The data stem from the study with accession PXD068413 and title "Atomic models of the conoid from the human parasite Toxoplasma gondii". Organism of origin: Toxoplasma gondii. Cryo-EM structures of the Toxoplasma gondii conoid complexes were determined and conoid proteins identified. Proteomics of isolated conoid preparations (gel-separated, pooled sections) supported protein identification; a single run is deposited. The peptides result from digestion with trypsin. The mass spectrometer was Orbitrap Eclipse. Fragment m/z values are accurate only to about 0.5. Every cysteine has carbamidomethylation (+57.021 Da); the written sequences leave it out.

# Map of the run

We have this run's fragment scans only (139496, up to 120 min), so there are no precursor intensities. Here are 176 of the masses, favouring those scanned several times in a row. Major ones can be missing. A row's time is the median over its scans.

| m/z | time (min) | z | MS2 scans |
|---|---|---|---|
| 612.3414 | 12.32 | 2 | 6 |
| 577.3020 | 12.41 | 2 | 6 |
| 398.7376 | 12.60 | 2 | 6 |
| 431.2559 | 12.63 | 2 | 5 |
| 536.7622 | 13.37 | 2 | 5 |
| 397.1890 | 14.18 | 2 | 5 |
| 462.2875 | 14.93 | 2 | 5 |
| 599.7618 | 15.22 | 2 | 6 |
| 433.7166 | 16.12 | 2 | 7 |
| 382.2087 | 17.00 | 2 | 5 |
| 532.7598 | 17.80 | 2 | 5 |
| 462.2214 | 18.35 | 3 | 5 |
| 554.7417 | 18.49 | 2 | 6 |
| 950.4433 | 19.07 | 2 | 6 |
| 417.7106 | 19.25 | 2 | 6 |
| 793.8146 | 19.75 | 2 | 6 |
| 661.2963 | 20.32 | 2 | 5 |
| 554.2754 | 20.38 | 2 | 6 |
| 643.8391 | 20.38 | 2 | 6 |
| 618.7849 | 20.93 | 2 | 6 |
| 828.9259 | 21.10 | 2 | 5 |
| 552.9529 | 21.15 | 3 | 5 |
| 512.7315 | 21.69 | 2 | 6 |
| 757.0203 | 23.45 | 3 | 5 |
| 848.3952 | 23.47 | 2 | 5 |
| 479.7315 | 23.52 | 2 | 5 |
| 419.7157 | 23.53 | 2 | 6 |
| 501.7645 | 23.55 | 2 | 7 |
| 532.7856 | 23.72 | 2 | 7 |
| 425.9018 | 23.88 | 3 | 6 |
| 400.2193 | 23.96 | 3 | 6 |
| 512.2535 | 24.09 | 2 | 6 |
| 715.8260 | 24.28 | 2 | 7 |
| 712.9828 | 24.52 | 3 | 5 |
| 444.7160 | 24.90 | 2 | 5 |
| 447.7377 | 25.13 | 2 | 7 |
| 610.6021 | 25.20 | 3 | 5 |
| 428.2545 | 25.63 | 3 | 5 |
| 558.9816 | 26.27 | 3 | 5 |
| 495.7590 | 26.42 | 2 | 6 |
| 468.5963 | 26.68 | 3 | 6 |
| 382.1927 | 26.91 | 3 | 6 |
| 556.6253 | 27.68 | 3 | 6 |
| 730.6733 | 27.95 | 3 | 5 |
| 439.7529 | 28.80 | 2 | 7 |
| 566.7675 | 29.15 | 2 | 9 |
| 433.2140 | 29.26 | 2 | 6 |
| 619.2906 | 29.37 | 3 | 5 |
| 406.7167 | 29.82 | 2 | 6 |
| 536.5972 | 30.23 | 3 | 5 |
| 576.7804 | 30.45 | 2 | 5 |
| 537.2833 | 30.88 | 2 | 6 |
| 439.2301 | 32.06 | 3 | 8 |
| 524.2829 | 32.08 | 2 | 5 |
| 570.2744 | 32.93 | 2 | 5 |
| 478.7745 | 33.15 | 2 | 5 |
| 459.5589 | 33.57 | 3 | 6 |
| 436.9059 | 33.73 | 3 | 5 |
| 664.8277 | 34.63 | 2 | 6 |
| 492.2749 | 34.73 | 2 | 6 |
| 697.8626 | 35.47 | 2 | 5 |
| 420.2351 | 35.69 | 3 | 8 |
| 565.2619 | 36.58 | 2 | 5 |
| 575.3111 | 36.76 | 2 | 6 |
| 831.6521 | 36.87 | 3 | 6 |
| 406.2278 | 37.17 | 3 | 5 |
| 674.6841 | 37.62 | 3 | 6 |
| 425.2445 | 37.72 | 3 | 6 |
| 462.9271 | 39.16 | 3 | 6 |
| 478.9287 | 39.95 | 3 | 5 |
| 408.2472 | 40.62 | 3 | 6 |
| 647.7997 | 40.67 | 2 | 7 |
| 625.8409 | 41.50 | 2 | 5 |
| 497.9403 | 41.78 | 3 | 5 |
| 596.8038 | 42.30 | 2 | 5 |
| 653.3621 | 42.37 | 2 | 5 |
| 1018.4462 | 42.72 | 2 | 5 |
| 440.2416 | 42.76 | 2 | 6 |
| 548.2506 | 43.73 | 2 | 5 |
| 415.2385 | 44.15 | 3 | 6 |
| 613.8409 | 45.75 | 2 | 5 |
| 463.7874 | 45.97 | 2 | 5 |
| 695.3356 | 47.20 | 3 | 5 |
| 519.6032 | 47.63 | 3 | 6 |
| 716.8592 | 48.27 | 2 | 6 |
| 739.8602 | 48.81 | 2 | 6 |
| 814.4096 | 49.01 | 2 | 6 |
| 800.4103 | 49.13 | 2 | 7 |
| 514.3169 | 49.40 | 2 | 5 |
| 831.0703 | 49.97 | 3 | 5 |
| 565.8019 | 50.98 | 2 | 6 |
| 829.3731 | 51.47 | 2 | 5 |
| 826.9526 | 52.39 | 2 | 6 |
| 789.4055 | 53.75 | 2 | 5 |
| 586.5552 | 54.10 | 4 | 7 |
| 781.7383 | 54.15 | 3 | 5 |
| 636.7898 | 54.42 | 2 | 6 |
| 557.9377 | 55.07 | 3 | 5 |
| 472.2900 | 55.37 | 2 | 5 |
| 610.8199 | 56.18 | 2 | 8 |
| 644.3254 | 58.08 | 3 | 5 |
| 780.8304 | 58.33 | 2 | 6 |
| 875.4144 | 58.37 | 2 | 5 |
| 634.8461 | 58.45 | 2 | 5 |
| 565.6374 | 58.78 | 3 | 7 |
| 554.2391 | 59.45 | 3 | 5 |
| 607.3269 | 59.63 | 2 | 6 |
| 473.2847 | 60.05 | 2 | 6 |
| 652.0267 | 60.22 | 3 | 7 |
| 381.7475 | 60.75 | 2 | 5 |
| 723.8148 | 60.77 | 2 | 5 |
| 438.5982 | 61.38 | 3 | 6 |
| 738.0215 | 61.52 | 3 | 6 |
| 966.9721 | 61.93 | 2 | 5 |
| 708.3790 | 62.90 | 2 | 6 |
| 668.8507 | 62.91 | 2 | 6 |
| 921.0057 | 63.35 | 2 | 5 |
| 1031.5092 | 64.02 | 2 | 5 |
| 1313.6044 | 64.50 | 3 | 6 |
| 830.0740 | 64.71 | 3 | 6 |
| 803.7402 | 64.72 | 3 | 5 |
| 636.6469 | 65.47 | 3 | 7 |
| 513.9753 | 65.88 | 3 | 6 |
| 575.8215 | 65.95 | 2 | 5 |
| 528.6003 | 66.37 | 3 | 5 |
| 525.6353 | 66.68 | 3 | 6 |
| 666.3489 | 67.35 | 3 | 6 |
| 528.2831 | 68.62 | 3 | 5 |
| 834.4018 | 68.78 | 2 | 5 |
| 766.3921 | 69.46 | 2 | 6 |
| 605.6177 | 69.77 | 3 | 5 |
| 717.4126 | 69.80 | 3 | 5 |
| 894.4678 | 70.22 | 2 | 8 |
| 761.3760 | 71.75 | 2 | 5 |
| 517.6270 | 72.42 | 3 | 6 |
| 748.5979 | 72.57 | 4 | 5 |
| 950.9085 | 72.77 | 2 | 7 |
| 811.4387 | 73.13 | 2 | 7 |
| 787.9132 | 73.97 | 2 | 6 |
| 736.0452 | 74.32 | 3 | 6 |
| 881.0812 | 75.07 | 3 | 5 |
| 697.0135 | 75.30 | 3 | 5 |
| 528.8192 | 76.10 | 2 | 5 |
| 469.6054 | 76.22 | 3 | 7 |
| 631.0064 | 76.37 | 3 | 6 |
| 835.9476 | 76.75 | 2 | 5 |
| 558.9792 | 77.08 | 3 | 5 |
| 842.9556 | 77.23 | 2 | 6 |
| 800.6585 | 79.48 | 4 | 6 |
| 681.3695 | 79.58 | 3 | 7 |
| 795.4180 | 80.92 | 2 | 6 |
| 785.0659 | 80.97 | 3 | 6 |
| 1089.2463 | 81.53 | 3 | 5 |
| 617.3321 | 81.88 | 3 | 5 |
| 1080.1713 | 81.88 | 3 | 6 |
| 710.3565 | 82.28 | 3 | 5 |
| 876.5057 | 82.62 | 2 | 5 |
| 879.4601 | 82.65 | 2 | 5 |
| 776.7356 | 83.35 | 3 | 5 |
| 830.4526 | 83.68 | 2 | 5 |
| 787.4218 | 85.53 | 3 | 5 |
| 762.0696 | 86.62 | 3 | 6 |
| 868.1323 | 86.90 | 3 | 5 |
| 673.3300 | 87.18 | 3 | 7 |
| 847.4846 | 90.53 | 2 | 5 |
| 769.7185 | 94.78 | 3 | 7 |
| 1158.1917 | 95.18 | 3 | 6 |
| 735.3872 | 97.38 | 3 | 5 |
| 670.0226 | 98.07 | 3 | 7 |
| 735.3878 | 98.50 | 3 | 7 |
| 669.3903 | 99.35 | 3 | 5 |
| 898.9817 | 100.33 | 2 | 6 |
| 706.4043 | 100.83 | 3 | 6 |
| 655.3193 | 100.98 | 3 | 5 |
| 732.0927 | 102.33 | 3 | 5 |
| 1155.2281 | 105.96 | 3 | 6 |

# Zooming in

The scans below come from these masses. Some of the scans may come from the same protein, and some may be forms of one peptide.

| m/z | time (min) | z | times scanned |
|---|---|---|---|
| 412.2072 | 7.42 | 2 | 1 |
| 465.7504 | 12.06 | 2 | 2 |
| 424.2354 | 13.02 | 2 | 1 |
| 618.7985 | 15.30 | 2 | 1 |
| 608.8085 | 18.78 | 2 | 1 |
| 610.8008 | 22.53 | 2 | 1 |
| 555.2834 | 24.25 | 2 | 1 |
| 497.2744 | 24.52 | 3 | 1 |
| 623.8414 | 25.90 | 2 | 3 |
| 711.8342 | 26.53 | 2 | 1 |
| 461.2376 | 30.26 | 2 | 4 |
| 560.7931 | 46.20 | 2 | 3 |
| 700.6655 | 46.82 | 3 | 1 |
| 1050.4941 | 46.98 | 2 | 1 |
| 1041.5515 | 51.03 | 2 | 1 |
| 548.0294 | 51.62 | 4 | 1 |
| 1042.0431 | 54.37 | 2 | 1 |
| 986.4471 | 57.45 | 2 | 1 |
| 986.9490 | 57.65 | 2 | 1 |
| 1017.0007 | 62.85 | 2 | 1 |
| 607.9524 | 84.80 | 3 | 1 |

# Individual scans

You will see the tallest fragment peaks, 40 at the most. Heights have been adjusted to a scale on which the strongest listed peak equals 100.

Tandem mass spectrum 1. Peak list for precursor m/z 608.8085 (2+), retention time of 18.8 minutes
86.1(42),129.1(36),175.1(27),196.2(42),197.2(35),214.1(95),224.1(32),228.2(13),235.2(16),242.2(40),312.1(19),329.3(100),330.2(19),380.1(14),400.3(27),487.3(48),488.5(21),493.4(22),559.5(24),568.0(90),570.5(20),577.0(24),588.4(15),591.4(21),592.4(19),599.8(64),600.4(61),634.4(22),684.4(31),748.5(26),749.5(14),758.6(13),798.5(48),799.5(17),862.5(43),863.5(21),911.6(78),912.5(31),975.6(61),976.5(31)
Assignment: QILNNM[+15.9949]SAPGR
Probability: 99%
What each peak is:
329.3	y3
214.1	a2 or y2-H2O
599.8	p-H2O²⁺
975.6	y9
487.3	y5
862.5	y8
86.1	immonium L/I
242.2	b2
224.1	b2-H2O
976.5	y9 isotope
175.1	y1
400.3	y4
748.5	y7
634.4	y6
863.5	y8 isotope
312.1	y3-NH3
749.5	y7 isotope

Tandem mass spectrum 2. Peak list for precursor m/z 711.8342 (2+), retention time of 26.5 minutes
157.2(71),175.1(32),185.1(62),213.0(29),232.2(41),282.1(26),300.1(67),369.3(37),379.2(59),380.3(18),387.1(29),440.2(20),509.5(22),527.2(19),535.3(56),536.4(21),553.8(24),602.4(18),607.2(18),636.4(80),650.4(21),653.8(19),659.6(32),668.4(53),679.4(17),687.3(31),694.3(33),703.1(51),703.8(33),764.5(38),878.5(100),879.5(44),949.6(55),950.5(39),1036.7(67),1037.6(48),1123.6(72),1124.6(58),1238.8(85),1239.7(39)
Assignment: SPDSSANQTGVFGR
Probability: 99%
What each peak is:
878.5	y8
1238.8	y12
636.4	y6
1123.6	y11
157.2	a2
1036.7	y10
300.1	b3
185.1	b2
379.2	y3
1124.6	y11 isotope
535.3	y5
949.6	y9
668.4	y13²⁺
703.1	p-H2O²⁺
1037.6	y10 isotope
879.5	y8 isotope
232.2	y2
950.5	y9 isotope
1239.7	y12 isotope
764.5	y7
369.3	b4-H2O
175.1	y1
387.1	b4
282.1	b3-H2O
536.4	y5 isotope
440.2	y8²⁺
527.2	b6-H2O
380.3	y3 isotope

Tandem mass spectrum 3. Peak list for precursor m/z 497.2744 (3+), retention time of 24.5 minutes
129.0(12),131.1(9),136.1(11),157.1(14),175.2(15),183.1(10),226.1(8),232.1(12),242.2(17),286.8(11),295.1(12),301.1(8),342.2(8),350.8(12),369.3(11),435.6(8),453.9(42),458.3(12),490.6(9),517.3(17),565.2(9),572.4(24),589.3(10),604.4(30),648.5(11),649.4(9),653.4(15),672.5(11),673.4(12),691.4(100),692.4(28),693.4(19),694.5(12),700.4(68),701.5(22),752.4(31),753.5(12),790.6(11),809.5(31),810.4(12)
Assignment: SRLTNQVSSGLTAR
Probability: 99%
What each peak is:
691.4	y7
700.4	b6
604.4	y6
692.4	y7 isotope
572.4	b5 or b11²⁺
701.5	b6 isotope
517.3	y5
175.2	y1
458.3	b4
350.8	b6²⁺
673.4	y7-H2O
672.5	a6
286.8	b5²⁺
790.6	y8
435.6	b8-NH3²⁺

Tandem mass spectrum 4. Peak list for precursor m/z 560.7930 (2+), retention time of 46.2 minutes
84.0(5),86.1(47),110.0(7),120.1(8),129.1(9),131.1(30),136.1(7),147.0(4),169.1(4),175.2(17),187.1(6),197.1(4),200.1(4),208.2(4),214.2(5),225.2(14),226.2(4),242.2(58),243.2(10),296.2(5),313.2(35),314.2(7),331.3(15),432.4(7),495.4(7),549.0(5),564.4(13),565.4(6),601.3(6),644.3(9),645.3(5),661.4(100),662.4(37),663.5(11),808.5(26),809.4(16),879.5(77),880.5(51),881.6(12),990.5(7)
Assignment: LQAFPPYER
Probability: 90%
What each peak is:
661.4	y5
879.5	y7
242.2	b2
880.5	y7 isotope
662.4	y5 isotope
313.2	b3
808.5	y6
175.2	y1
809.4	y6 isotope
331.3	y5²⁺
225.2	b2-NH3
564.4	y4
644.3	y5-NH3
120.1	immonium F
432.4	a4
136.1	immonium Y
495.4	y8-H2O²⁺
990.5	y8-NH3
565.4	y4 isotope
214.2	a2
645.3	y5-NH3 isotope
296.2	b3-NH3

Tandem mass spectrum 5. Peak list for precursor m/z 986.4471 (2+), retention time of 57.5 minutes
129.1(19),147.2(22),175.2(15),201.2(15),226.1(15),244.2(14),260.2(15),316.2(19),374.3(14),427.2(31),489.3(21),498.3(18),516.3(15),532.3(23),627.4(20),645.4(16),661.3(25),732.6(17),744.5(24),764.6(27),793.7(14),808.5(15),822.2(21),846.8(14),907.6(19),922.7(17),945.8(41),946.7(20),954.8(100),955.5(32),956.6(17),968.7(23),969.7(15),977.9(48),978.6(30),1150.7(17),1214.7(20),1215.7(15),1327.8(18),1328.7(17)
Assignment: ESLDAELDKYM[+15.9949]GDDNIK
Probability: 99%
What each peak is:
977.9	p-H2O²⁺
427.2	b4-H2O
764.6	y13²⁺
661.3	y6
147.2	y1
822.2	y14²⁺
489.3	y4
627.4	b6-H2O
1214.7	y10
129.1	y1-H2O
1327.8	y11
498.3	b5-H2O
1328.7	y11 isotope
645.4	b6
260.2	y2
1215.7	y10 isotope
808.5	y7
516.3	b5
374.3	y3

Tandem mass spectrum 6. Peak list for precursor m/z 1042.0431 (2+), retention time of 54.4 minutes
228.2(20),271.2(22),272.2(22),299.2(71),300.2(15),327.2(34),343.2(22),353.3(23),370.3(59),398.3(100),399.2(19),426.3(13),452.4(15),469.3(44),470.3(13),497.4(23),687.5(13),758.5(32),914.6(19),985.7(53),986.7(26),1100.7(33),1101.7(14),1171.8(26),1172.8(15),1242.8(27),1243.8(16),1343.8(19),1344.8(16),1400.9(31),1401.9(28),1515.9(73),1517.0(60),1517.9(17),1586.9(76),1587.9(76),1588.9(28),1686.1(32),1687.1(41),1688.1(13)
Assignment: VAAGVVAN[+0.9840]GTAADAGVASTGVAPR
Probability: 90%
What each peak is:
398.3	b5
1587.9	y18 isotope
1586.9	y18
1515.9	y17
299.2	b4
1517.0	y17 isotope
370.3	a5
985.7	y11
469.3	a6
1687.1	y19 isotope
1100.7	y12
758.5	y8
1686.1	y19
1400.9	y16
1401.9	y16 isotope
1242.8	y14
986.7	y11 isotope
1171.8	y13
497.4	b6
271.2	a4
343.2	y3
914.6	y10
1343.8	y15
399.2	b5 isotope
1243.8	y14 isotope
1344.8	y15 isotope
1172.8	y13 isotope
1101.7	y12 isotope
687.5	y7

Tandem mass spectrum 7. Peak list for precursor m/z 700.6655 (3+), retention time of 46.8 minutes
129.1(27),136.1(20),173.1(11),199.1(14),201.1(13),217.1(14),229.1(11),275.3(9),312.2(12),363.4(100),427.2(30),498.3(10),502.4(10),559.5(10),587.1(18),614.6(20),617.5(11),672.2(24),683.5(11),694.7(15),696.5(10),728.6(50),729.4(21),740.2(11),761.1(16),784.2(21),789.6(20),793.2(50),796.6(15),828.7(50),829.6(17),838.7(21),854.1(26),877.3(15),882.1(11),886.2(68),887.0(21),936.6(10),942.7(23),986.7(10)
Against scan 5, this peptide measures about 128.10 Da heavier. Moved by the same mass: scan 5's y1 to 275.3 (y2 here), y3 to 502.4 (y4 here), y4 to 617.5 (y5 here), y6 to 789.6 (y7 here), y7 to 936.6 (y8 here).
Assignment: ESLDAELDKYM[+15.9949]GDDNIKK
Probability: 99%
What each peak is:
886.2	y15²⁺
828.7	y14²⁺
728.6	y12²⁺
793.2	y13²⁺
427.2	b4-H2O
129.1	y1-H2O
672.2	y11²⁺
942.7	y16²⁺
614.6	y10²⁺
136.1	immonium Y
789.6	y7
217.1	b2
199.1	b2-H2O
312.2	b3-H2O
617.5	y5
502.4	y4
498.3	b5-H2O
936.6	y8
275.3	y2

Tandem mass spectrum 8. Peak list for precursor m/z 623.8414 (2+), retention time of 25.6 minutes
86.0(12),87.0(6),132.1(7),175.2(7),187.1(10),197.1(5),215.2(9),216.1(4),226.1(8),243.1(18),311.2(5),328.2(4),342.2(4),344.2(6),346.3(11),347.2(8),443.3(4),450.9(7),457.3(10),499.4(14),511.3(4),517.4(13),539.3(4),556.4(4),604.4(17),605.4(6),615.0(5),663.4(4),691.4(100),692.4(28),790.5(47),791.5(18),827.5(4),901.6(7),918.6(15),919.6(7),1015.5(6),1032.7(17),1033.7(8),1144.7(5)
Compared with scan 3, the neutral mass is about 243.13 Da lighter. The peaks in common include that scan's y1, y5, y6, y7 and y8. Shifted by that mass: scan 3's b4 to 215.2 (b2 here), b6 to 457.3 (b4 here).
Assignment: LTNQVSSGLTAR
Probability: 99%
What each peak is:
691.4	y7
790.5	y8
692.4	y7 isotope
791.5	y8 isotope
1032.7	y10
604.4	y6
918.6	y9
499.4	y5-H2O
517.4	y5
346.3	y7²⁺
187.1	a2
457.3	b4
215.2	b2
347.2	y3
1033.7	y10 isotope
901.6	y9-NH3
919.6	y9 isotope
175.2	y1
605.4	y6 isotope
1015.5	y10-NH3
615.0	p-H2O²⁺
311.2	b3-H2O
197.1	b2-H2O
443.3	y4-NH3
556.4	b5
539.3	b5-NH3

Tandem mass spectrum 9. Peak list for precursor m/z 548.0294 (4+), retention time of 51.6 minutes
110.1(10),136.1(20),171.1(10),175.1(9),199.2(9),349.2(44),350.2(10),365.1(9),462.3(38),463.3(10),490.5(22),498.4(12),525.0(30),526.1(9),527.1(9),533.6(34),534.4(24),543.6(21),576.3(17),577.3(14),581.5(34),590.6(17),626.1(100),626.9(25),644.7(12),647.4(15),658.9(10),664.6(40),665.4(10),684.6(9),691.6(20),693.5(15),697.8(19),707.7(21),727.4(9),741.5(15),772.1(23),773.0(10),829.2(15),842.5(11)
Assignment: RGVVEDSVHSIAYENALSSR
Probability: 99%
What each peak is:
626.1	b12²⁺
349.2	y3
462.3	y4
581.5	b11-H2O²⁺
533.6	b10²⁺ or y5
525.0	b10-H2O²⁺
772.1	b14²⁺
490.5	b9²⁺
543.6	p-H2O⁴⁺
707.7	b13²⁺
136.1	immonium Y
590.6	b11²⁺
647.4	y6
829.2	b15²⁺
842.5	b8
463.3	y4 isotope
110.1	immonium H
350.2	y3 isotope
175.1	y1

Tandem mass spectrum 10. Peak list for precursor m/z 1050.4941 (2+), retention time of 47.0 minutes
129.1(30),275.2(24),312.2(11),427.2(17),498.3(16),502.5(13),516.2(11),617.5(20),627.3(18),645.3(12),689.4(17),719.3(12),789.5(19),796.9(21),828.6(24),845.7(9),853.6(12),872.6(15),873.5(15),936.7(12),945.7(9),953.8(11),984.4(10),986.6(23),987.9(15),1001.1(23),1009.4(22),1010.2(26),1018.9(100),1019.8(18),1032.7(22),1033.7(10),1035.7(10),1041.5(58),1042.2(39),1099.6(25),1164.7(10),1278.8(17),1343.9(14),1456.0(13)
Same neutral mass as scan 7, in a different charge state and at about the same time. Shared peaks include scan 7's y2, y4, y5, y7, y8 and y14²⁺.
Assignment: ESLDAELDKYM[+15.9949]GDDNIKK
Probability: 99%
What each peak is:
1041.5	p-H2O²⁺
129.1	y1-H2O
1099.6	y9
828.6	y14²⁺
275.2	y2
617.5	y5
789.5	y7
627.3	b6-H2O
427.2	b4-H2O
498.3	b5-H2O
873.5	b8
502.5	y4
1456.0	y12
936.7	y8
645.3	b6
516.2	b5
312.2	b3-H2O
1164.7	b10

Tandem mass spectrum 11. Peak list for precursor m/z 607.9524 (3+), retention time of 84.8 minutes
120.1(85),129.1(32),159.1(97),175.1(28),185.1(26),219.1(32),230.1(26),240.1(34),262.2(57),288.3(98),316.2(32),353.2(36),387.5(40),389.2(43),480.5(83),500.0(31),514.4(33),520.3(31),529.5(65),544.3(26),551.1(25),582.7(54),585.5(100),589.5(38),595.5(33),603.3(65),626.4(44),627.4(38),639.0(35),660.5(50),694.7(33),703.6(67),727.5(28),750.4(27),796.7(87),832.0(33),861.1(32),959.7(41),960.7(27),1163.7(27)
Assignment: unknown

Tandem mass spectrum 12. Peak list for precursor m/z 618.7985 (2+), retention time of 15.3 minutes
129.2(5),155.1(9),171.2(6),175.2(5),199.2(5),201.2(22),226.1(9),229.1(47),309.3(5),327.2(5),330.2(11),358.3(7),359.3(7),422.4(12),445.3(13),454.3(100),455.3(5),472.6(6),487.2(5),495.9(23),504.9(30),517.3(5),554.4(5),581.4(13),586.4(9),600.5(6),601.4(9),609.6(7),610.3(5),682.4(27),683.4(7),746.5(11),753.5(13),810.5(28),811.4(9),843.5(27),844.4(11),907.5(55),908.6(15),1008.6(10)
Assignment: VETPGATSAM[+15.9949]TR
Probability: 99%
What each peak is:
454.3	y9²⁺
907.5	y9
229.1	b2
504.9	y10²⁺
810.5	y8
682.4	y6
495.9	y10-H2O²⁺
201.2	a2
908.6	y9 isotope
445.3	y9-H2O²⁺
581.4	y5
753.5	y7
330.2	b3
1008.6	y10
811.4	y8 isotope
683.4	y6 isotope
175.2	y1

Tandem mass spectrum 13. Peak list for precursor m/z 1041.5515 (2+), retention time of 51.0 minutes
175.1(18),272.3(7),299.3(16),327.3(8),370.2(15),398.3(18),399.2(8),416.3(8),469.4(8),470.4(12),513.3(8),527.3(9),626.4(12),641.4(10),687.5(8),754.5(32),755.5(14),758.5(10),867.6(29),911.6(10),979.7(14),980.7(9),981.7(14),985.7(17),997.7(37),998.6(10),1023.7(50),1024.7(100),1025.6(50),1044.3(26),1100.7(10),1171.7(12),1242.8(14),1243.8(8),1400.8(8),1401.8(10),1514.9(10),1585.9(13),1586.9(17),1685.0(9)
Relative to scan 6, this peptide measures about 0.98 Da lighter. Recurring here: that scan's b5, y7, y8, y11, y12, y13, y14 and y16.
Assignment: VAAGVVANGTAADAGVASTGVAPR
Probability: 99%
What each peak is:
175.1	y1
398.3	b5
985.7	y11
299.3	b4
1242.8	y14
1585.9	y18
1171.7	y13
1514.9	y17
1100.7	y12
758.5	y8
911.6	b11
1685.0	y19
1400.8	y16
687.5	y7
469.4	a6
1243.8	y14 isotope
272.3	y2

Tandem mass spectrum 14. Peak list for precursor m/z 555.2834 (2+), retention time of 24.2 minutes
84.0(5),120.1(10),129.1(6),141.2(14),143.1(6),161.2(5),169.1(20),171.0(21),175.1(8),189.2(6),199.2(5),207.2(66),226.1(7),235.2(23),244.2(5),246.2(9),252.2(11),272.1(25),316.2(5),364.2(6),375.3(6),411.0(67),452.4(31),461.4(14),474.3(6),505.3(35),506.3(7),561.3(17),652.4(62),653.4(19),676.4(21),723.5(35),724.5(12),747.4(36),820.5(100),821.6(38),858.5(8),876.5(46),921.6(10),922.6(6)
Assignment: STTPAFGSSVR
Probability: 99%
What each peak is:
820.5	y8
411.0	y8²⁺
652.4	y6
821.6	y8 isotope
505.3	y5
723.5	y7
452.4	y9-H2O²⁺
272.1	b3-H2O
171.0	b2-H2O
653.4	y6 isotope
461.4	y9²⁺
724.5	y7 isotope
921.6	y9
120.1	immonium F
175.1	y1
506.3	y5 isotope
922.6	y9 isotope
189.2	b2
161.2	a2
244.2	y5-H2O²⁺

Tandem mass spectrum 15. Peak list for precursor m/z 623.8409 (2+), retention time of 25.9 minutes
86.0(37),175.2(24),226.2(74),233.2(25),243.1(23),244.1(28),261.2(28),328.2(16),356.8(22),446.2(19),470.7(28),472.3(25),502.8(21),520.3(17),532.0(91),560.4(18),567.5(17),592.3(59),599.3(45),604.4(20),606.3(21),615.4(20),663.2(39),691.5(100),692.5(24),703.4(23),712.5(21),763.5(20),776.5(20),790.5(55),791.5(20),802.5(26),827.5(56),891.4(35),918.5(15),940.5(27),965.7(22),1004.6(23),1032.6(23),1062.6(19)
The same precursor as scan 8 and at about the same time. Recurring here: scan 8's y1, y6, y7, y8, y9 and y10.
Assignment: LTNQVSSGLTAR
Probability: 99%
What each peak is:
691.5	y7
790.5	y8
692.5	y7 isotope
175.2	y1
1032.6	y10
712.5	b7-H2O
791.5	y8 isotope
604.4	y6
567.5	y11²⁺
918.5	y9

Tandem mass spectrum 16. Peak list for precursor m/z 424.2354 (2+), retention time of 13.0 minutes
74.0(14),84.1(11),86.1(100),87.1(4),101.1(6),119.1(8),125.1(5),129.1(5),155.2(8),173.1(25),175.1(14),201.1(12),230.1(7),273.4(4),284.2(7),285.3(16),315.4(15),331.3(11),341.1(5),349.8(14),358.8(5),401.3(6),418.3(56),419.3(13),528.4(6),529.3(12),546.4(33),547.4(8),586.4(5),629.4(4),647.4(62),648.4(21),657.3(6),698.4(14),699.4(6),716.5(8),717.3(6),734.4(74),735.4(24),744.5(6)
Assignment: LSTQSGVR
Probability: 99%
What each peak is:
734.4	y7
647.4	y6
418.3	y4
546.4	y5
173.1	a2
735.4	y7 isotope
648.4	y6 isotope
315.4	y6-H2O²⁺
175.1	y1
419.3	y4 isotope
201.1	b2
529.3	y5-NH3
331.3	y3
716.5	y7-H2O
547.4	y5 isotope
284.2	b3-H2O
528.4	y5-H2O
401.3	y4-NH3
358.8	y7-H2O²⁺
629.4	y6-H2O

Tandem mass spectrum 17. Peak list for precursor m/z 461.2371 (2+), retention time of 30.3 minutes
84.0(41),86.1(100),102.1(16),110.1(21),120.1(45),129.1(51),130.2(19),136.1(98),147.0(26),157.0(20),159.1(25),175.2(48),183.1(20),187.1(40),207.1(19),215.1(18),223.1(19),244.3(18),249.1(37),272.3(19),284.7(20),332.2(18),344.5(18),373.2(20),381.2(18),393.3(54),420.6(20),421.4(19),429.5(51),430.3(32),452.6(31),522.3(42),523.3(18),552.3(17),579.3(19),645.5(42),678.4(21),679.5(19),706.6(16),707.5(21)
Assignment: unidentified

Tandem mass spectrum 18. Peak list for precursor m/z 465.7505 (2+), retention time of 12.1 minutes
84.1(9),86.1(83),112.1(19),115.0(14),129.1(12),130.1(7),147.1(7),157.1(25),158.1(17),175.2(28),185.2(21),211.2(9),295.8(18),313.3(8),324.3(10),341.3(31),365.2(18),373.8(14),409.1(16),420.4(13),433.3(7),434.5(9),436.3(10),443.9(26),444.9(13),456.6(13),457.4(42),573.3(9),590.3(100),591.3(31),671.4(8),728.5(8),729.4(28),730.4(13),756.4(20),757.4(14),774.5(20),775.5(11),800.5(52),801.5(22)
Assignment: IARPCTGR
Probability: 75%
What each peak is:
590.3	y5
341.3	b3
591.3	y5 isotope
175.2	y1
729.4	y6-NH3
157.1	y1-H2O or a2
185.2	b2
756.4	b7
295.8	y5²⁺
373.8	y6²⁺
420.4	b4-H2O
456.6	p-H2O²⁺
730.4	y6-NH3 isotope
324.3	b3-NH3
573.3	y5-NH3
671.4	a6
313.3	a3

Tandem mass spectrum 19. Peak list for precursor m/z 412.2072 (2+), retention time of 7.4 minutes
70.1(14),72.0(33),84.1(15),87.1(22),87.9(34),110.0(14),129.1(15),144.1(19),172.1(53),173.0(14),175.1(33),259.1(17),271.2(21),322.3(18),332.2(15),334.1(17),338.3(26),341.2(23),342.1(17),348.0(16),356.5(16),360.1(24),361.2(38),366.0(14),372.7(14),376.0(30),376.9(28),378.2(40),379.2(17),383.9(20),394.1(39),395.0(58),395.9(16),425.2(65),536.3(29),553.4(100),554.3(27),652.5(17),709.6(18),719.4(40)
Assignment: NGVQSYR
Probability: 98%
What each peak is:
553.4	y4
425.2	y3
172.1	b2
175.1	y1
72.0	immonium V
536.3	y4-NH3
554.3	y4 isotope
338.3	y2
87.1	a1
271.2	b3
144.1	a2
709.6	y6
652.5	y5

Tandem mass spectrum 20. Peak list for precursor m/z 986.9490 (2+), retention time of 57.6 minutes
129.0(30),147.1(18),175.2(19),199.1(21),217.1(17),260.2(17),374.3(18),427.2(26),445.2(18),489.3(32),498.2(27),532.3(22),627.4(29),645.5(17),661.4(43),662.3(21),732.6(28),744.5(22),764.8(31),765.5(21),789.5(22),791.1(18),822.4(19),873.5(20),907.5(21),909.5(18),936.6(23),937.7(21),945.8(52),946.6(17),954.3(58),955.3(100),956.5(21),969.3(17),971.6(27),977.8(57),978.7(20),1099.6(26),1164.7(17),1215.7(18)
Assignment: ESLDAELDKYM[+15.9949]GDDNIK isolated at M+1
Probability: 99%
What each peak is:
977.8	p-H2O²⁺
661.4	y6
489.3	y4
764.8	y13²⁺
129.0	y1-H2O
627.4	b6-H2O
971.6	y8
498.2	b5-H2O
427.2	b4-H2O
1099.6	y9
199.1	b2-H2O
662.3	y6 isotope
873.5	b8
445.2	b4
147.1	y1
374.3	y3
645.5	b6
217.1	b2
260.2	y2
1164.7	b10

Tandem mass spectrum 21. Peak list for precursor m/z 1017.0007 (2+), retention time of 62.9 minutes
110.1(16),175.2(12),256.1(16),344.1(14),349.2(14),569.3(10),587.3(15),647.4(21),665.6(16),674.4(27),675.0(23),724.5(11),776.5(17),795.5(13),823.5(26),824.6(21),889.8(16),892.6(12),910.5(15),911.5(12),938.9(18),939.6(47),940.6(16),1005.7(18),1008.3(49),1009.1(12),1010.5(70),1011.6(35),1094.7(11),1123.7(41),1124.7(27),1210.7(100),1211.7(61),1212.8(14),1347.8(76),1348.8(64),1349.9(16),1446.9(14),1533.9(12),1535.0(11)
Relative to scan 9, the neutral mass is about 156.10 Da lighter. Shared peaks include that scan's y1, y3 and y6.
Assignment: GVVEDSVHSIAYENALSSR
Probability: 99%
What each peak is:
1210.7	y11
1347.8	y12
1010.5	y9
1348.8	y12 isotope
1211.7	y11 isotope
1008.3	p-H2O²⁺
939.6	y8
1123.7	y10
1011.6	y9 isotope
674.4	y12²⁺
1124.7	y10 isotope
823.5	b8
647.4	y6
1005.7	b10-H2O
938.9	y17²⁺
776.5	y7
665.6	y12-H2O²⁺
889.8	y16²⁺
256.1	b3
940.6	y8 isotope
110.1	immonium H
587.3	b6
910.5	b9
1446.9	y13
349.2	y3
795.5	a8
175.2	y1
1533.9	y14
892.6	b9-H2O
1535.0	y14 isotope
1094.7	b11
569.3	b6-H2O

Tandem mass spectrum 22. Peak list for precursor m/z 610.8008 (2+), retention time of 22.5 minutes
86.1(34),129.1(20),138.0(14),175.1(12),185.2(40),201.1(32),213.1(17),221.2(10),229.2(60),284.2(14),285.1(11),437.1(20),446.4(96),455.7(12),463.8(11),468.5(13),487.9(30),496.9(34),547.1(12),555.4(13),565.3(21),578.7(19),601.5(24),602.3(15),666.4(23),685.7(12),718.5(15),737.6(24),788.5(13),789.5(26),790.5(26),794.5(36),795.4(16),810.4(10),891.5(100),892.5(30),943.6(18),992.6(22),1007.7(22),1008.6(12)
Against scan 12, this peptide measures about 16.00 Da lighter. Recurring here: that scan's b2 and y1. Moved by the same mass: scan 12's y5 to 565.3, y6 to 666.4, y7 to 737.6, y8 to 794.5, y9 to 891.5.
Assignment: VETPGATSAMTR
Probability: 99%
What each peak is:
891.5	y9
446.4	y9²⁺
229.2	b2
794.5	y8
496.9	y10²⁺
201.1	a2
487.9	y10-H2O²⁺
892.5	y9 isotope
737.6	y7
666.4	y6
992.6	y10
565.3	y5
795.4	y8 isotope
555.4	b6
175.1	y1

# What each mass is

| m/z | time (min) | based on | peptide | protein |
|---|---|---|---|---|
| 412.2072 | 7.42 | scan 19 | NGVQSYR | Chromatin target of PRMT1 protein C-terminal domain-containing protein (A0A125YLE7) |
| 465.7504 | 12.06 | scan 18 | IARPCTGR (uncertain) | Uncharacterized protein (A0A7J6K0N4), if the peptide is right |
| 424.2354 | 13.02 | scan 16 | LSTQSGVR | Uncharacterized protein (A0A7J6K0N4) |
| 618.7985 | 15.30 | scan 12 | VETPGATSAM[+15.9949]TR | Uncharacterized protein (A0A7J6K0N4) |
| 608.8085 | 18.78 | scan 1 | QILNNM[+15.9949]SAPGR | Uncharacterized protein (A0A7J6K0N4) |
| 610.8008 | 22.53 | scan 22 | VETPGATSAMTR | Uncharacterized protein (A0A7J6K0N4) |
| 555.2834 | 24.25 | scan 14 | STTPAFGSSVR | Uncharacterized protein (A0A7J6K0N4) |
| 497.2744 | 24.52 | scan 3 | SRLTNQVSSGLTAR | Uncharacterized protein (A0A7J6K0N4) |
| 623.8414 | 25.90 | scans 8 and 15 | LTNQVSSGLTAR | Uncharacterized protein (A0A7J6K0N4) |
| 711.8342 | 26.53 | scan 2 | SPDSSANQTGVFGR | Uncharacterized protein (A0A7J6K0N4) |
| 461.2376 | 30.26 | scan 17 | not assigned | - |
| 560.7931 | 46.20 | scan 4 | LQAFPPYER | Uncharacterized protein (A0A7J6K0N4) |
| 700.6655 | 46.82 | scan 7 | ESLDAELDKYM[+15.9949]GDDNIKK | Chromatin target of PRMT1 protein C-terminal domain-containing protein (A0A125YLE7) |
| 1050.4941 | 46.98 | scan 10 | ESLDAELDKYM[+15.9949]GDDNIKK | Chromatin target of PRMT1 protein C-terminal domain-containing protein (A0A125YLE7) |
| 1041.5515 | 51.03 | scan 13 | VAAGVVANGTAADAGVASTGVAPR | Chromatin target of PRMT1 protein C-terminal domain-containing protein (A0A125YLE7) |
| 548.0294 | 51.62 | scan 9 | RGVVEDSVHSIAYENALSSR | Uncharacterized protein (A0A7J6K0N4) |
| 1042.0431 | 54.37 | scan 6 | VAAGVVAN[+0.9840]GTAADAGVASTGVAPR | Chromatin target of PRMT1 protein C-terminal domain-containing protein (A0A125YLE7) |
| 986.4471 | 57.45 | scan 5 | ESLDAELDKYM[+15.9949]GDDNIK | Chromatin target of PRMT1 protein C-terminal domain-containing protein (A0A125YLE7) |
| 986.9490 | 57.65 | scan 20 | ESLDAELDKYM[+15.9949]GDDNIK isolated at M+1 | Chromatin target of PRMT1 protein C-terminal domain-containing protein (A0A125YLE7) |
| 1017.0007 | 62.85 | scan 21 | GVVEDSVHSIAYENALSSR | Uncharacterized protein (A0A7J6K0N4) |
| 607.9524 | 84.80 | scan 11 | not assigned | - |

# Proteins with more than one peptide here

- Scans 1, 2, 3, 4, 8, 9, 12, 14, 15, 16, 21 and 22: 10 peptides of Uncharacterized protein (TGRH88_044350, A0A7J6K0N4). These scans cover residues 1482-1490, 1499-1509, 1518-1529, 1542-1561, 1595-1608, 1614-1621, 1628-1641 and 1662-1672 of its 1678 residues. Scan 18 may belong here too.
- Scans 5, 6, 7, 10, 13, 19 and 20: 4 peptides of Chromatin target of PRMT1 protein C-terminal domain-containing protein (TGME49_297430, A0A125YLE7). These scans cover residues 96-102, 160-177 and 214-237 of its 248 residues.